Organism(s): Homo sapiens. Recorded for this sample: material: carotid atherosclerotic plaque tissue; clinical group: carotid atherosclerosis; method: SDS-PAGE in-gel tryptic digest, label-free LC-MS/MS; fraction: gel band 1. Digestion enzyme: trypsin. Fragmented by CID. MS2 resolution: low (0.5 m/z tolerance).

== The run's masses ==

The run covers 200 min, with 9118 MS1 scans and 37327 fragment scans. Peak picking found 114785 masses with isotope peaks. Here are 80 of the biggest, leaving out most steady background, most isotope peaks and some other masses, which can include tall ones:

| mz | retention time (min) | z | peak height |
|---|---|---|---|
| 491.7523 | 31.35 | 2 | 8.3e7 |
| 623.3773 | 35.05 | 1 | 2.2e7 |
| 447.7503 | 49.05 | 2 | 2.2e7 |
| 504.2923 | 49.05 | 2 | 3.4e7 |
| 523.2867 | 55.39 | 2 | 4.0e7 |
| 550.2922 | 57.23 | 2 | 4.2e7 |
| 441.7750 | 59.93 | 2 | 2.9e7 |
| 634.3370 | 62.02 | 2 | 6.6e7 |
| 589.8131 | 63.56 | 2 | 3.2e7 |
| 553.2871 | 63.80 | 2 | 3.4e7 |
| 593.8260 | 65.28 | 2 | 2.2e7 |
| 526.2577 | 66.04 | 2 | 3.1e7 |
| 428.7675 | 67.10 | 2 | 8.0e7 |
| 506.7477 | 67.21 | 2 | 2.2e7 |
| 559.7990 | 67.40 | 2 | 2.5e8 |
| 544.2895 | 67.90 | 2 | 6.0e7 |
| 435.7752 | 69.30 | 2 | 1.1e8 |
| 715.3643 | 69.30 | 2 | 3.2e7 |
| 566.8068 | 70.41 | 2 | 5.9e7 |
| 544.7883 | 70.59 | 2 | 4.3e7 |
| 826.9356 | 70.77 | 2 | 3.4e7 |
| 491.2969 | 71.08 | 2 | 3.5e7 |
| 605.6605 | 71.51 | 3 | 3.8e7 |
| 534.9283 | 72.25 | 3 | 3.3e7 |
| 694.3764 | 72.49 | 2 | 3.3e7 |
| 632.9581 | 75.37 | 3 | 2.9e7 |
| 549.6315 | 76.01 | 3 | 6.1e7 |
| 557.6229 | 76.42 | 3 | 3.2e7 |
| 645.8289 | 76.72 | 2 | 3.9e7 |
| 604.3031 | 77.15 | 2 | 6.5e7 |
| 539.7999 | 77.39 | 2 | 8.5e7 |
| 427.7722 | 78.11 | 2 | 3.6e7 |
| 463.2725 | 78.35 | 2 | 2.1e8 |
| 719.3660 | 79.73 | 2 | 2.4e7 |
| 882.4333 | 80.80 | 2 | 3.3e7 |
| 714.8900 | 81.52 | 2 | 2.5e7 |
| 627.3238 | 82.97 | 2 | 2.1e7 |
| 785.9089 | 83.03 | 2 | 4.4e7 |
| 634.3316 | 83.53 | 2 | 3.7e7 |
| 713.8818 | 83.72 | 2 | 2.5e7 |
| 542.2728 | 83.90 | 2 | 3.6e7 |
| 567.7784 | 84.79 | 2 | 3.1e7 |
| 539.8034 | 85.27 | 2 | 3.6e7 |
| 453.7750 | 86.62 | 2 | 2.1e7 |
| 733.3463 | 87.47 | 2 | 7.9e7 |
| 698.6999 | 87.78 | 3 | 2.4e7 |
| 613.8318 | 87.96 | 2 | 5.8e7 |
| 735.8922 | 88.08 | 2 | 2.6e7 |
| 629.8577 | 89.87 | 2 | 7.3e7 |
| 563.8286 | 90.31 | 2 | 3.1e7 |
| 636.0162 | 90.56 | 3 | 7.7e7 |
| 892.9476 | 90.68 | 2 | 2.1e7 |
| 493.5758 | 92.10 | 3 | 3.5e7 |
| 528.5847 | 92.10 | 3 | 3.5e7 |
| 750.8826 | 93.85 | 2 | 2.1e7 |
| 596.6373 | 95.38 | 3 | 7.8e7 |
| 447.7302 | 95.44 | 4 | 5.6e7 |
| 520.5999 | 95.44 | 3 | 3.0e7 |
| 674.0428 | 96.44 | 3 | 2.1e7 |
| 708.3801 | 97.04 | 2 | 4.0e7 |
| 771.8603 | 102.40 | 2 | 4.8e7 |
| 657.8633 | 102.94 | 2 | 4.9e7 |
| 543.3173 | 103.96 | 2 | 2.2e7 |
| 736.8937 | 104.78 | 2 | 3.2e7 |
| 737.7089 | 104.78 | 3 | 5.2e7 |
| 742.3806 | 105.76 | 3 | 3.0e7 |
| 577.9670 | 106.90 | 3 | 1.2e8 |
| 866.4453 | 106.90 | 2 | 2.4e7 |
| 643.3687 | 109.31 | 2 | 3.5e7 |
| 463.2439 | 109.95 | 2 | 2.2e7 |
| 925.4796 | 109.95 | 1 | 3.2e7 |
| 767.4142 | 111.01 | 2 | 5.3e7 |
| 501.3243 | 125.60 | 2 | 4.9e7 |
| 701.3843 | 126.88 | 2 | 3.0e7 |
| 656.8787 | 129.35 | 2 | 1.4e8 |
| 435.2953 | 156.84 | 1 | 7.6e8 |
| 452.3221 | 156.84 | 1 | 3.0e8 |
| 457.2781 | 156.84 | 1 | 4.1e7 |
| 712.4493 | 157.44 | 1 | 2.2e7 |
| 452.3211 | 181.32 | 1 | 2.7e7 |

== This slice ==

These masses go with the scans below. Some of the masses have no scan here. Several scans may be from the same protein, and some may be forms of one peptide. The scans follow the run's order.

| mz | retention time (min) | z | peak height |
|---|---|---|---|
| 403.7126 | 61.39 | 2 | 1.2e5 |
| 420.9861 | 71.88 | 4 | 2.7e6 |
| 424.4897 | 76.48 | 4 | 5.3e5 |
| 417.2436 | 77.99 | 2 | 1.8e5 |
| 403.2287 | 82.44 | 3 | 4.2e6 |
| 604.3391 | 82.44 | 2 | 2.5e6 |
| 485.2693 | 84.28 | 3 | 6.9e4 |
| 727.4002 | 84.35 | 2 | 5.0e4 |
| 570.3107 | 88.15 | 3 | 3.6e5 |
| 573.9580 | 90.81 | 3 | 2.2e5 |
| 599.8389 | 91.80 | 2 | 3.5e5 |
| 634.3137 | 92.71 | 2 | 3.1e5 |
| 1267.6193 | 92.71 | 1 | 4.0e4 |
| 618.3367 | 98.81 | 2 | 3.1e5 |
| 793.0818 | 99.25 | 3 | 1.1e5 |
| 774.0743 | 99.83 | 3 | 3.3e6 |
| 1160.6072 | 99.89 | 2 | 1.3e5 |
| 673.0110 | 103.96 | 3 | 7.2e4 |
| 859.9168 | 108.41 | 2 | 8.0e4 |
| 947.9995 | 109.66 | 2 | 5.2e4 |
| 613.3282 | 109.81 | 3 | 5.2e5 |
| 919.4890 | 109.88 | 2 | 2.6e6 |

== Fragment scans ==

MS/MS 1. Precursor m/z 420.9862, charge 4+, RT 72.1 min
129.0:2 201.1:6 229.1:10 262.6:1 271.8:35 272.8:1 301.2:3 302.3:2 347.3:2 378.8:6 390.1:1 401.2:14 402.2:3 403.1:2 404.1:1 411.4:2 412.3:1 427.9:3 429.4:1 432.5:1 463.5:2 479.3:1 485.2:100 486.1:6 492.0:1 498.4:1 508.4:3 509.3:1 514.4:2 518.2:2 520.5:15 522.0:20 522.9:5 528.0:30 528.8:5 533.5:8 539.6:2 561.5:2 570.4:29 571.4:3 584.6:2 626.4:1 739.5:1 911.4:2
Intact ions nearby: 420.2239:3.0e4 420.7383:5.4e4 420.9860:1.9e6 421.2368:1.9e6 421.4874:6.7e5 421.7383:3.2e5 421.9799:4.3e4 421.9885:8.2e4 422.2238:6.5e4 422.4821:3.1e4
Leading candidate: VEGDLKGPEVDIKGPK (uncertain); VEGDLKGPEVDLKGPK (uncertain)
Leucine and isoleucine cannot be told apart here.
Interpreted peaks, taking the likeliest candidate: 301.2 is y3, 271.8 is y5(2+), 378.8 is y7(2+), 520.5 is y10(2+), 427.9 is y12(3+), 485.2 is y14(3+), 528.0 is y15(3+), 229.1 is b2, 401.2 is b4, 514.4 is b5, 463.5 is b9(2+), 570.4 is b11(2+), 522.0 is y15-18(3+), 402.2 is b4 iso1

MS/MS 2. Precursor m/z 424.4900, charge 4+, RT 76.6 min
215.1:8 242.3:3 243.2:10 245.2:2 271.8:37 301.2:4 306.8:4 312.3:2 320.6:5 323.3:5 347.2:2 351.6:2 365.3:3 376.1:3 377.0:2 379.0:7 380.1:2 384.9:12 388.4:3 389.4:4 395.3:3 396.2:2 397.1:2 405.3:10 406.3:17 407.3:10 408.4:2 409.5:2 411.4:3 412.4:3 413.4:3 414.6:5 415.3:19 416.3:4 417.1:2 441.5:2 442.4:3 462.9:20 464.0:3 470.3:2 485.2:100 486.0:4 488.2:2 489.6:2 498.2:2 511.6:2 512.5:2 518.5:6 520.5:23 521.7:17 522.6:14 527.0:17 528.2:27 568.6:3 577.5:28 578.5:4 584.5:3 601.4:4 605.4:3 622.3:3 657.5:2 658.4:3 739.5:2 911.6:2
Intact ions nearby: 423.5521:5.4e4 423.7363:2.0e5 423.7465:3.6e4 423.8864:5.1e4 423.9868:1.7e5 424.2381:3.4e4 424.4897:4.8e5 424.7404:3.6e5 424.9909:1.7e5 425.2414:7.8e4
Leading candidate: LEGDLKGPEVDIKGPK (favoured)
Interpreted peaks: 301.2 is y3, 271.8 is y5(2+), 657.5 is y6, 520.5 is y10(2+), 584.5 is y11(2+), 485.2 is y14(3+), 243.2 is b2, 415.3 is b4, 528.2 is b5, 470.3 is b9(2+), 577.5 is b11(2+), 416.3 is b4 iso1

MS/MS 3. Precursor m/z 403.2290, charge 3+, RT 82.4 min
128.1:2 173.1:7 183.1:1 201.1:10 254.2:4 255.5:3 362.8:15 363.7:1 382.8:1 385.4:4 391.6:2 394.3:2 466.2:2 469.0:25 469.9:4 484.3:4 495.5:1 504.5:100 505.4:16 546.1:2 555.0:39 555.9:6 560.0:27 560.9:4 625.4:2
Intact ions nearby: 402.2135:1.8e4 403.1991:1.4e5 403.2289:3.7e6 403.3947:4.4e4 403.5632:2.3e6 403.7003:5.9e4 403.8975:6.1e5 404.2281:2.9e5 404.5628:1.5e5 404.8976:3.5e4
Leading candidate: VTAPDVDLHLK (secure)
Interpreted peaks: 625.4 is y5, 362.8 is y6(2+), 469.0 is y8(2+), 504.5 is y9(2+), 555.0 is y10(2+), 201.1 is b2, 484.3 is b5, 254.2 is b3-18, 173.1 is a2

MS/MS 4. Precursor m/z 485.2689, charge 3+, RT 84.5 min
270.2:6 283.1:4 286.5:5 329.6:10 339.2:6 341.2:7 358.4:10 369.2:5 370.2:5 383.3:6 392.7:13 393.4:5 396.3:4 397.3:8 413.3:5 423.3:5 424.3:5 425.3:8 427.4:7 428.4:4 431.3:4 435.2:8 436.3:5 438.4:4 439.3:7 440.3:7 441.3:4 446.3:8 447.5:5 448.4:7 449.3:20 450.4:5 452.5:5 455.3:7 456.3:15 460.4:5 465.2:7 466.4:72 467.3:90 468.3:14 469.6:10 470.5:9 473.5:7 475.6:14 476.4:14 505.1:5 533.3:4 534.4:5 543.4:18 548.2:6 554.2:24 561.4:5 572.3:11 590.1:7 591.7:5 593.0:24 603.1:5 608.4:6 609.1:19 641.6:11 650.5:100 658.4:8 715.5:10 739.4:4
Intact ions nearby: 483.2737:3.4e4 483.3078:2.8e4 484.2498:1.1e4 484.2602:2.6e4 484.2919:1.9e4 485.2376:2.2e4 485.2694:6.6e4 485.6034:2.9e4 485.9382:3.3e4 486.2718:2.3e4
Leading candidate: GPDVKLEGPDVSLK (secure)
Interpreted peaks: 446.3 is y4, 561.4 is y5, 658.4 is y6, 715.5 is y7, 358.4 is y7(2+), 593.0 is y11(2+), 650.5 is y12(2+), 466.4 is y13(3+), 270.2 is b3, 369.2 is b4, 739.4 is b7, 554.2 is b11(2+), 543.4 is y10(2+) or y5-18

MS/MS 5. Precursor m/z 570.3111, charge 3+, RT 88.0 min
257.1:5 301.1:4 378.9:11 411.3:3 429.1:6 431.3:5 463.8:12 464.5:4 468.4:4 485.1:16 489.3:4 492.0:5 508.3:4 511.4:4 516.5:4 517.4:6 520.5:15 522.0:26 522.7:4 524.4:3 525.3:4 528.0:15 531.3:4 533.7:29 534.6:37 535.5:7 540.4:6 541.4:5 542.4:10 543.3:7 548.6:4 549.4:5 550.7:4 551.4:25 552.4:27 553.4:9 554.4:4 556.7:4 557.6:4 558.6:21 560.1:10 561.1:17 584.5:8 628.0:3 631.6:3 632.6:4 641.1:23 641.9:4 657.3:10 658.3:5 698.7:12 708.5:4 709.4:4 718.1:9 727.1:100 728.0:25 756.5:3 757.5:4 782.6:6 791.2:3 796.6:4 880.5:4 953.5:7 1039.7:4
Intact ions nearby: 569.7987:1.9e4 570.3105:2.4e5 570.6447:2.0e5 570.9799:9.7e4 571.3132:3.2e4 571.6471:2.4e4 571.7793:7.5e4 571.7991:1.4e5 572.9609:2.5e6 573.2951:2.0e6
Leading candidate: [Formyl]-VEGDLKGPEVDIKGPK (uncertain); [Formyl]-VEGDLKGPEVDLKGPK (uncertain)
Leucine and isoleucine cannot be told apart here.
Interpreted peaks, taking the likeliest candidate: 301.1 is y3, 542.4 is y5, 657.3 is y6, 756.5 is y7, 378.9 is y7(2+), 492.0 is y9(2+), 1039.7 is y10, 520.5 is y10(2+), 698.7 is y13(2+), 727.1 is y14(2+), 485.1 is y14(3+), 528.0 is y15(3+), 257.1 is b2, 429.1 is b4, 953.5 is b9, 718.1 is y14-18(2+), 522.0 is b15(3+) or y15-18(3+), 584.5 is y11(2+) or b11(2+), 641.1 is y12(2+) or b12(2+), 658.3 is y6 iso1

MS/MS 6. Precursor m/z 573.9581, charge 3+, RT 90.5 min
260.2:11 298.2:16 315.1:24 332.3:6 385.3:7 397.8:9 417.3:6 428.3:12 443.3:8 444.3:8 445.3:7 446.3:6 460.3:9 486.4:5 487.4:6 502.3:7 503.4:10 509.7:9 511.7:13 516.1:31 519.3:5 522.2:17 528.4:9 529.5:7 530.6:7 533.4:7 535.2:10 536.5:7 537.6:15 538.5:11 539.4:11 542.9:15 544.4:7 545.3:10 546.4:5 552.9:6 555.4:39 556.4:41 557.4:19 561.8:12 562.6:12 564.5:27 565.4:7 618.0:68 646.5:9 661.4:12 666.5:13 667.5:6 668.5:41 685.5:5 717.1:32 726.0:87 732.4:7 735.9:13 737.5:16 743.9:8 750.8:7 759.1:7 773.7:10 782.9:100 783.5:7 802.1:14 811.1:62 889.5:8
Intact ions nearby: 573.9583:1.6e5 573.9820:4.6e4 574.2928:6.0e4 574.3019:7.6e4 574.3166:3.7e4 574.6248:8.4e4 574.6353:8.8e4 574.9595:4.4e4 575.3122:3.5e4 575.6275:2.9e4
Leading candidate: VGIDTPDID[Carbamidomethyl]IHGPEGK (outside chance); VGIDTPD[Carbamidomethyl]IDIHGPEGK (outside chance); VGIDTPDIDIHGPE[Carbamidomethyl]GK (outside chance); VGIDTPDIDIH[Carbamidomethyl]GPEGK (outside chance)
The fragments leave the site open.
Interpreted peaks, taking the likeliest candidate: 487.4 is y5, 737.5 is y7, 511.7 is y9(2+), 618.0 is y11(2+), 668.5 is y12(2+), 726.0 is y13(2+), 782.9 is y14(2+), 522.2 is y14(3+), 811.1 is y15(2+), 385.3 is b4, 486.4 is b5, 759.1 is b14(2+), 315.1 is y3-18

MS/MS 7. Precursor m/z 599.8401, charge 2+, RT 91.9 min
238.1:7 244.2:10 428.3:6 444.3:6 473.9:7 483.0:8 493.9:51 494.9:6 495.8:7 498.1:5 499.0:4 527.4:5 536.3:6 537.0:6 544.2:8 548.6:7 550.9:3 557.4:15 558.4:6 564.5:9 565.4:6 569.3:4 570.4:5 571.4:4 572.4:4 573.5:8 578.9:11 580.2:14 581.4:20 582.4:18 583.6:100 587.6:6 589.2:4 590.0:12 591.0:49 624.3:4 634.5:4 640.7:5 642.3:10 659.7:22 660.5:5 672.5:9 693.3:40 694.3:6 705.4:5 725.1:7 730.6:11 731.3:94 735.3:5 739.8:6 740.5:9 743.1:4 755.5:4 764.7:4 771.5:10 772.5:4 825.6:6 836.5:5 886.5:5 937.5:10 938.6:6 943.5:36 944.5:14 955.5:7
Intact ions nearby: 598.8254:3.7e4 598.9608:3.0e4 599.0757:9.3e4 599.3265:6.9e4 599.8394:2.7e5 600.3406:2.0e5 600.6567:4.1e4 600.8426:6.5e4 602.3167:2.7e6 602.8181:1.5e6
Leading candidate: [Formyl]-VKGDVDISLPK (probable)
Interpreted peaks: 244.2 is y2, 444.3 is y4, 557.4 is y5, 672.5 is y6, 771.5 is y7, 886.5 is y8, 943.5 is y9, 536.3 is y10(2+), 428.3 is b4, 642.3 is b6, 755.5 is b7, 955.5 is b9, 238.1 is b2-18, 624.3 is b6-18, 937.5 is b9-18, 591.0 is precursor-18(2+), 558.4 is y5 iso1, 772.5 is y7 iso1, 944.5 is y9 iso1

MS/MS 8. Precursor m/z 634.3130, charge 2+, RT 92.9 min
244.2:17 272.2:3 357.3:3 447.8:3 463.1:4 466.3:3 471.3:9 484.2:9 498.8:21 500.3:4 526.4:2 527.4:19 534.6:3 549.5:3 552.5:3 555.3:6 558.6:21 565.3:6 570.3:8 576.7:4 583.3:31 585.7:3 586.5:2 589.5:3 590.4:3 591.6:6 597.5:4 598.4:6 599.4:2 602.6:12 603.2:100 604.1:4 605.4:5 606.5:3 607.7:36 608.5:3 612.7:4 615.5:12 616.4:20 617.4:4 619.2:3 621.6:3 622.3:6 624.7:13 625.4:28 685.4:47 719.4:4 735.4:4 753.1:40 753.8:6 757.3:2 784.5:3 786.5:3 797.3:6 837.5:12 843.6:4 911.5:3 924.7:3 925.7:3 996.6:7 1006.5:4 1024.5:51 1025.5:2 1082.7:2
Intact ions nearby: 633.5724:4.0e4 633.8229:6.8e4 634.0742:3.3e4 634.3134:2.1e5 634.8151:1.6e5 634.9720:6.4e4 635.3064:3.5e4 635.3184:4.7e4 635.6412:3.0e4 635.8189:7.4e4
Leading candidate: [Formyl]-GEGPDVDVNLPK (probable)
Interpreted peaks: 357.3 is y3, 471.3 is y4, 570.3 is y5, 685.4 is y6, 784.5 is y7, 996.6 is y9, 498.8 is y9(2+), 527.4 is y10(2+), 272.2 is b3, 484.2 is b5, 583.3 is b6, 797.3 is b8, 911.5 is b9, 1024.5 is b10, 466.3 is b5-18, 565.3 is b6-18, 1006.5 is b10-18, 555.3 is a6, 244.2 is y2 or a3, 625.4 is precursor-18(2+), 1025.5 is b10 iso1

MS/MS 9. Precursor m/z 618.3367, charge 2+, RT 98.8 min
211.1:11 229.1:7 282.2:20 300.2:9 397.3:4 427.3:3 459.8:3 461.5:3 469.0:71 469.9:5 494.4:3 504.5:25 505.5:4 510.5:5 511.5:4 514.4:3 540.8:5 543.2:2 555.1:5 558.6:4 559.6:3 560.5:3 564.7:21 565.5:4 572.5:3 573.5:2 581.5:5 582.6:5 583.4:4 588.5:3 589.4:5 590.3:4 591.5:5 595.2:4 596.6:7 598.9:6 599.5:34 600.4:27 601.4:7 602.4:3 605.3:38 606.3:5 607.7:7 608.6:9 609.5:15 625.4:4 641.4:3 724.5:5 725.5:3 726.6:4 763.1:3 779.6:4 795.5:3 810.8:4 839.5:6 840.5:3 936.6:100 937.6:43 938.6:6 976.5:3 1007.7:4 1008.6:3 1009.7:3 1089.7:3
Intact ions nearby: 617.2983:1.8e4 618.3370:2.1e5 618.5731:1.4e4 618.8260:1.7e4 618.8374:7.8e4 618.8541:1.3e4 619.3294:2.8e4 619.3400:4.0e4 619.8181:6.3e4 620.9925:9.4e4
Relative to scan 3, the neutral mass is about 27.99 Da heavier. The peaks in common include scan 3's y5, y8(2+) and y9(2+). Moved by the same mass: that scan's b2 to 229.1.
Leading candidate: [Formyl]-VTAPDVDLHLK (favoured)
Interpreted peaks: 510.5 is y4, 625.4 is y5, 724.5 is y6, 936.6 is y8, 469.0 is y8(2+), 1007.7 is y9, 504.5 is y9(2+), 229.1 is b2, 300.2 is b3, 976.5 is b9, 211.1 is b2-18, 282.2 is b3-18, 609.5 is precursor-18(2+), 725.5 is y6 iso1, 937.6 is y8 iso1, 1008.6 is y9 iso1

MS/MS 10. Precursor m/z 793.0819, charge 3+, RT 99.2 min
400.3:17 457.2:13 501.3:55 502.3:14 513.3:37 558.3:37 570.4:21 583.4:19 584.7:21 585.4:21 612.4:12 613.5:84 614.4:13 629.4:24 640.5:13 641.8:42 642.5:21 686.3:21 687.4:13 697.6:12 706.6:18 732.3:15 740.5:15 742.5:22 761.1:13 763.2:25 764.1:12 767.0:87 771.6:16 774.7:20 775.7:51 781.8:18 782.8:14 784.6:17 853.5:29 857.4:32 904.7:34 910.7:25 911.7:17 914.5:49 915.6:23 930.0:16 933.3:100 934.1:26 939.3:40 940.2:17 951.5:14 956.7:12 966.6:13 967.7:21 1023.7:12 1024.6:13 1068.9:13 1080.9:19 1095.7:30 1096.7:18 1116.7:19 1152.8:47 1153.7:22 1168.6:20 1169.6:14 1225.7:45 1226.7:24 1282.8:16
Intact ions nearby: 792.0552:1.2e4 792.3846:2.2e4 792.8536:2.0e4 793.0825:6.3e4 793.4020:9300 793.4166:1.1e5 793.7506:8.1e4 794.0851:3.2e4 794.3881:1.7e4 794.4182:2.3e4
Leading candidate: IKGDVPSVGLEGPD[Carbamidomethyl]VDLQGPEAK (outside chance); IKGDVPSVGLEGPDVD[Carbamidomethyl]LQGPEAK (outside chance); IKGDVPSVGLEGPDVDLQGPE[Carbamidomethyl]AK (outside chance)
The fragments leave the site open.
Interpreted peaks, taking the likeliest candidate: 501.3 is y5, 629.4 is y6, 742.5 is y7, 857.4 is y8, 956.7 is y9, 1225.7 is y11, 613.5 is y11(2+), 641.8 is y12(2+), 706.6 is y13(2+), 763.2 is y14(2+), 933.3 is y18(2+), 1068.9 is y21(2+), 513.3 is b5, 853.5 is b9, 966.6 is b10, 1095.7 is b11, 1152.8 is b12, 761.1 is b15(2+), 939.3 is b18(2+), 967.7 is b19(2+), 1080.9 is b21(2+), 697.6 is b7 or y13-18(2+), 502.3 is y5 iso1, 1096.7 is b11 iso1, 1153.7 is b12 iso1, 1226.7 is y11 iso1

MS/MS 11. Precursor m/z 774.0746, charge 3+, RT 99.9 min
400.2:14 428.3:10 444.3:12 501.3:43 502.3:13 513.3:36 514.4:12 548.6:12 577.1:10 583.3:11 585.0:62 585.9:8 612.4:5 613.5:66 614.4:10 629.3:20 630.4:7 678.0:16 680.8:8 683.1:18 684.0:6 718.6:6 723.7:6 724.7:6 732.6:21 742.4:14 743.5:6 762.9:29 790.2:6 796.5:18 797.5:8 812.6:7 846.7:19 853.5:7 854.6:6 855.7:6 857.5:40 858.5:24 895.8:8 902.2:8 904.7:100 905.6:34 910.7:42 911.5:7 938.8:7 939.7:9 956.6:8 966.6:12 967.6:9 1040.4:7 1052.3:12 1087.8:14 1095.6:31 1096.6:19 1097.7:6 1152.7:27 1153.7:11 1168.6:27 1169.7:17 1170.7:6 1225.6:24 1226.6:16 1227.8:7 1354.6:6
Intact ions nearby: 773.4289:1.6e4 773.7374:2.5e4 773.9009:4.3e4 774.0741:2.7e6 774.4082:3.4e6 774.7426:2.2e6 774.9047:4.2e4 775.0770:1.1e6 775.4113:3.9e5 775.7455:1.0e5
Leading candidate: IKGDVPSVGLEGPDVDLQGPEAK (secure)
Interpreted peaks: 444.3 is y4, 501.3 is y5, 629.3 is y6, 742.4 is y7, 857.5 is y8, 956.6 is y9, 1168.6 is y11, 585.0 is y11(2+), 1225.6 is y12, 613.5 is y12(2+), 1354.6 is y13, 678.0 is y13(2+), 762.9 is y15(2+), 812.6 is y16(2+), 904.7 is y18(2+), 513.3 is b5, 796.5 is b8, 853.5 is b9, 966.6 is b10, 1095.6 is b11, 548.6 is b11(2+), 1152.7 is b12, 577.1 is b12(2+), 683.1 is b14(2+), 732.6 is b15(2+), 790.2 is b16(2+), 846.7 is b17(2+), 910.7 is b18(2+), 1052.3 is b21(2+), 1087.8 is b22(2+), 612.4 is y6-17, 502.3 is y5 iso1, 514.4 is b5 iso1, 630.4 is y6 iso1, 743.5 is y7 iso1, 797.5 is b8 iso1, 858.5 is y8 iso1, 967.6 is b10 iso1, 1096.6 is b11 iso1, 1153.7 is b12 iso1, 1169.7 is y11 iso1, 1226.6 is y12 iso1

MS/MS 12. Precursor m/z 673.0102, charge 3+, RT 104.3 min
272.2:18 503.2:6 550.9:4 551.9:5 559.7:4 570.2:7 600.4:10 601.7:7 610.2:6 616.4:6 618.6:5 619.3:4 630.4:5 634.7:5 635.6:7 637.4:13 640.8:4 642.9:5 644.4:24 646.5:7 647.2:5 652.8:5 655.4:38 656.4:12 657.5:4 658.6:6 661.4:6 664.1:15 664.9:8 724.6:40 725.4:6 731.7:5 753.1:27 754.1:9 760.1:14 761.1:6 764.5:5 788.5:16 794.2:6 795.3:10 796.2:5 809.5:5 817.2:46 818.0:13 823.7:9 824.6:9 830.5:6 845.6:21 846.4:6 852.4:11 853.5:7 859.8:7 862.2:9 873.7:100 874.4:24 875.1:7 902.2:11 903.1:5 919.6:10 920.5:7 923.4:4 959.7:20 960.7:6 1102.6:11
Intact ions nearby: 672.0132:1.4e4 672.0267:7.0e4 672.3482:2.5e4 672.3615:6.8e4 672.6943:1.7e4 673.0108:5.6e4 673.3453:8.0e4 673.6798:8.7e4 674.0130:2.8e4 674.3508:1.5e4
Leading candidate: VD[Carbamidomethyl]INAPDVGVQGPDWHLK (uncertain)
Interpreted peaks: 795.3 is y6, 852.4 is y7, 724.6 is y13(2+), 760.1 is y14(2+), 817.2 is y15(2+), 873.7 is y16(2+), 959.7 is y17(2+), 272.2 is b2, 570.2 is b5, 796.2 is y6 iso1, 853.5 is y7 iso1

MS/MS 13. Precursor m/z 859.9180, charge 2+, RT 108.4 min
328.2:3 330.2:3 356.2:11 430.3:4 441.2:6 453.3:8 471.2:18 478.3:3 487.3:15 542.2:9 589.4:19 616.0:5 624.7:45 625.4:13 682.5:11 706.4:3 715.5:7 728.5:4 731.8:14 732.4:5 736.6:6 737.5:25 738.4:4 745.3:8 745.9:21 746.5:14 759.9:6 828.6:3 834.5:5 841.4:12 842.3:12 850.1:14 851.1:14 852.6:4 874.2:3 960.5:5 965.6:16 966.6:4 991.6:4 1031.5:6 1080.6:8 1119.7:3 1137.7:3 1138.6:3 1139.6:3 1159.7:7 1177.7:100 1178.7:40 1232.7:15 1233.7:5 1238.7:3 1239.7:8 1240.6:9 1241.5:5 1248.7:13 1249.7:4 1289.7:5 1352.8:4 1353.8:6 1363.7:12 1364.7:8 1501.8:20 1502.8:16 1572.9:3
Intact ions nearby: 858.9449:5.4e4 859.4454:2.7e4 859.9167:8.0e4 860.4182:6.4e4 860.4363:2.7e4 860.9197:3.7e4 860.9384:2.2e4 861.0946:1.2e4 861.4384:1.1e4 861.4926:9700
Leading candidate: [Formyl]-IDVDAPDIDIHGPDAK (probable)
Interpreted peaks: 430.3 is y4, 487.3 is y5, 737.5 is y7, 852.6 is y8, 965.6 is y9, 1080.6 is y10, 1177.7 is y11, 589.4 is y11(2+), 1248.7 is y12, 624.7 is y12(2+), 1363.7 is y13, 682.5 is y13(2+), 731.8 is y14(2+), 356.2 is b3, 471.2 is b4, 542.2 is b5, 1232.7 is b11, 1289.7 is b12, 1501.8 is b14, 1572.9 is b15, 834.5 is y8-18, 1159.7 is y11-18, 453.3 is b4-18, 328.2 is a3, 851.1 is precursor-18(2+), 738.4 is y7 iso1, 966.6 is y9 iso1, 1178.7 is y11 iso1, 1233.7 is b11 iso1, 1249.7 is y12 iso1, 1364.7 is y13 iso1, 1502.8 is b14 iso1

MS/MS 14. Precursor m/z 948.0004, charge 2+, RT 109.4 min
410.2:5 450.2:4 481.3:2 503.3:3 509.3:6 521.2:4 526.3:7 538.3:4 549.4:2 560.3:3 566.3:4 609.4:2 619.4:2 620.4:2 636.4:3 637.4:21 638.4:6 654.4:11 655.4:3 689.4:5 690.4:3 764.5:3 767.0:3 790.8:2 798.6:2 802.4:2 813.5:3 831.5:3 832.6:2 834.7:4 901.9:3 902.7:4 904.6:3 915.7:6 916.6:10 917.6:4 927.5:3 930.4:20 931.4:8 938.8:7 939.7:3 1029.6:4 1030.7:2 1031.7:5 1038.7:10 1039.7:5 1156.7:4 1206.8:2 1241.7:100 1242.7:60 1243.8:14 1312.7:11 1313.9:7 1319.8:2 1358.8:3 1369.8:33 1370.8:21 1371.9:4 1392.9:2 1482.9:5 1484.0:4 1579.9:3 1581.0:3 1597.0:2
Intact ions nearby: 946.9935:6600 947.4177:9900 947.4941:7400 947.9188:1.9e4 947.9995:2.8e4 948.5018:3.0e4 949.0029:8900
Leading candidate: VQANLGAPDINIEGLD[Carbamidomethyl]AK (uncertain); VQANLGAPDINIE[Carbamidomethyl]GLDAK (outside chance)
The fragments leave the site open.
Interpreted peaks, taking the likeliest candidate: 503.3 is y4, 560.3 is y5, 689.4 is y6, 802.4 is y7, 916.6 is y8, 1029.6 is y9, 1241.7 is y11, 1312.7 is y12, 1369.8 is y13, 1482.9 is y14, 1597.0 is y15, 834.7 is y16(2+), 526.3 is b5, 654.4 is b7, 1206.8 is b12, 1392.9 is b14, 1579.9 is y15-17, 509.3 is b5-17, 566.3 is b6-17, 636.4 is b7-18, 637.4 is b7-17, 638.4 is b7-17 iso1, 655.4 is b7 iso1, 690.4 is y6 iso1, 917.6 is y8 iso1, 1030.7 is y9 iso1, 1242.7 is y11 iso1, 1313.9 is y12 iso1, 1370.8 is y13 iso1, 1484.0 is y14 iso1, 1581.0 is y15-17 iso1

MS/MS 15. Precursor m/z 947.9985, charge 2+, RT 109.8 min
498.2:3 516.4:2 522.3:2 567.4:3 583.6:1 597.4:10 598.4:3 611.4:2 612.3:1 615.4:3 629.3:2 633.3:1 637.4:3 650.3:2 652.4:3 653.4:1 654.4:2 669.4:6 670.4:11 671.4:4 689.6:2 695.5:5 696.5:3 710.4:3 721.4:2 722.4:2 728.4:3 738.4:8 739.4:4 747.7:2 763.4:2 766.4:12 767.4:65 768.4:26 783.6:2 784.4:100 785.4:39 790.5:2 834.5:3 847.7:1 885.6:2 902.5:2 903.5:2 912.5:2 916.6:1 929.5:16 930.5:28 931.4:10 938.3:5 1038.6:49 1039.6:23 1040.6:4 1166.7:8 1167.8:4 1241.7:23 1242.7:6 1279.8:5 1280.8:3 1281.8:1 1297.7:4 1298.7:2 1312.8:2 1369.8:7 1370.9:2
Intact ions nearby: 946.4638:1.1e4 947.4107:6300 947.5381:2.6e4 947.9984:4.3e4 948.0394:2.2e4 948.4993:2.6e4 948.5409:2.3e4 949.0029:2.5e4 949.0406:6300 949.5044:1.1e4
Leading candidate: not identified

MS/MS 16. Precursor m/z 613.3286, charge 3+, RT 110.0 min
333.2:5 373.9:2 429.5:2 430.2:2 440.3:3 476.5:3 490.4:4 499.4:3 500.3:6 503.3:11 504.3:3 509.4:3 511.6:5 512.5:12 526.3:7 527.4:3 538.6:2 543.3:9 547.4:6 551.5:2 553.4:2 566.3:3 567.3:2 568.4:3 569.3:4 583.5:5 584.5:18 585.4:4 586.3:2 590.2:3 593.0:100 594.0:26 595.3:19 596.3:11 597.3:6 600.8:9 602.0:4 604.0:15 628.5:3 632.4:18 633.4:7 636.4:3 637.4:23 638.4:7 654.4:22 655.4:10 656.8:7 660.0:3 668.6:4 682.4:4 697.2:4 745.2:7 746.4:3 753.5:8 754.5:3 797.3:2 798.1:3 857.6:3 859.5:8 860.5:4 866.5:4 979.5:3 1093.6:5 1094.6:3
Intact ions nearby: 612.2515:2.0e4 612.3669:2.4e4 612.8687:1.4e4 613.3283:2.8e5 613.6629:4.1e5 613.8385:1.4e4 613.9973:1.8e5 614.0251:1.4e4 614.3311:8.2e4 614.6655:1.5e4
Leading candidate: VQANLGAPDINIEGLDAK (secure)
Interpreted peaks: 333.2 is y3, 503.3 is y5, 632.4 is y6, 859.5 is y8, 593.0 is y11(2+), 628.5 is y12(2+), 526.3 is b5, 583.5 is b6, 654.4 is b7, 866.5 is b9, 979.5 is b10, 1093.6 is b11, 604.0 is b12(2+), 753.5 is b15(2+), 636.4 is b7-18, 637.4 is b7-17, 504.3 is y5 iso1, 527.4 is b5 iso1, 633.4 is y6 iso1, 638.4 is b7-17 iso1, 655.4 is b7 iso1, 860.5 is y8 iso1, 1094.6 is b11 iso1

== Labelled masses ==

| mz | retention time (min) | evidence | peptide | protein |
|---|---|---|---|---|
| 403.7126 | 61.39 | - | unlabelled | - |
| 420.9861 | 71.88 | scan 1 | VEGDLKGPEVDIKGPK (I or L uncertain) | AHNAK |
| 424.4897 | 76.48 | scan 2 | LEGDLKGPEVDIKGPK (uncertain) | - |
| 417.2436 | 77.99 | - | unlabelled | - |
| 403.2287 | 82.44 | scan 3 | VTAPDVDLHLK | AHNAK |
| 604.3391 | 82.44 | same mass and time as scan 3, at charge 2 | VTAPDVDLHLK | AHNAK |
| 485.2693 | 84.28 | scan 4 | GPDVKLEGPDVSLK | AHNAK |
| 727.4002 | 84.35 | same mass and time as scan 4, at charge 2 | GPDVKLEGPDVSLK | AHNAK |
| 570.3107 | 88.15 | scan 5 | [Formyl]-VEGDLKGPEVDIKGPK (I or L uncertain) | AHNAK |
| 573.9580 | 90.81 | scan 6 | VGIDTPDID[Carbamidomethyl]IHGPEGK (only a guess) | AHNAK, if the peptide is right |
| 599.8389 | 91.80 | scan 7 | [Formyl]-VKGDVDISLPK | AHNAK |
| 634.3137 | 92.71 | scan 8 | [Formyl]-GEGPDVDVNLPK | AHNAK |
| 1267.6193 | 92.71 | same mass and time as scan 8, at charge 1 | [Formyl]-GEGPDVDVNLPK | AHNAK |
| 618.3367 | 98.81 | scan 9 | [Formyl]-VTAPDVDLHLK (uncertain) | AHNAK, if the peptide is right |
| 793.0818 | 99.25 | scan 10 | IKGDVPSVGLEGPD[Carbamidomethyl]VDLQGPEAK (only a guess) | AHNAK, if the peptide is right |
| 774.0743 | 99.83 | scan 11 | IKGDVPSVGLEGPDVDLQGPEAK | AHNAK |
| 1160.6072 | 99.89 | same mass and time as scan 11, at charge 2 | IKGDVPSVGLEGPDVDLQGPEAK | AHNAK |
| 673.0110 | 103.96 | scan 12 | VD[Carbamidomethyl]INAPDVGVQGPDWHLK (only a guess) | AHNAK, if the peptide is right |
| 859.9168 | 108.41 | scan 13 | [Formyl]-IDVDAPDIDIHGPDAK | AHNAK |
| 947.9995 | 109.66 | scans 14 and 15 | VQANLGAPDINIEGLD[Carbamidomethyl]AK (uncertain) | AHNAK, if the peptide is right |
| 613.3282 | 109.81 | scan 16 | VQANLGAPDINIEGLDAK | AHNAK |
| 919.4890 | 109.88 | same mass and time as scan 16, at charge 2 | VQANLGAPDINIEGLDAK | AHNAK |

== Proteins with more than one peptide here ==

- Scans 1, 3, 4, 5, 7, 8, 11, 13 and 16: 8 peptides of Neuroblast differentiation-associated protein AHNAK (AHNAK, Q09666). These scans cover residues 2604-2619, 2781-2792, 2977-2987, 3260-3275, 4916-4926, 5164-5181, 5208-5230 and 5268-5281 of its 5890 residues. Scans 6, 9, 10, 12 and 14 may belong here too.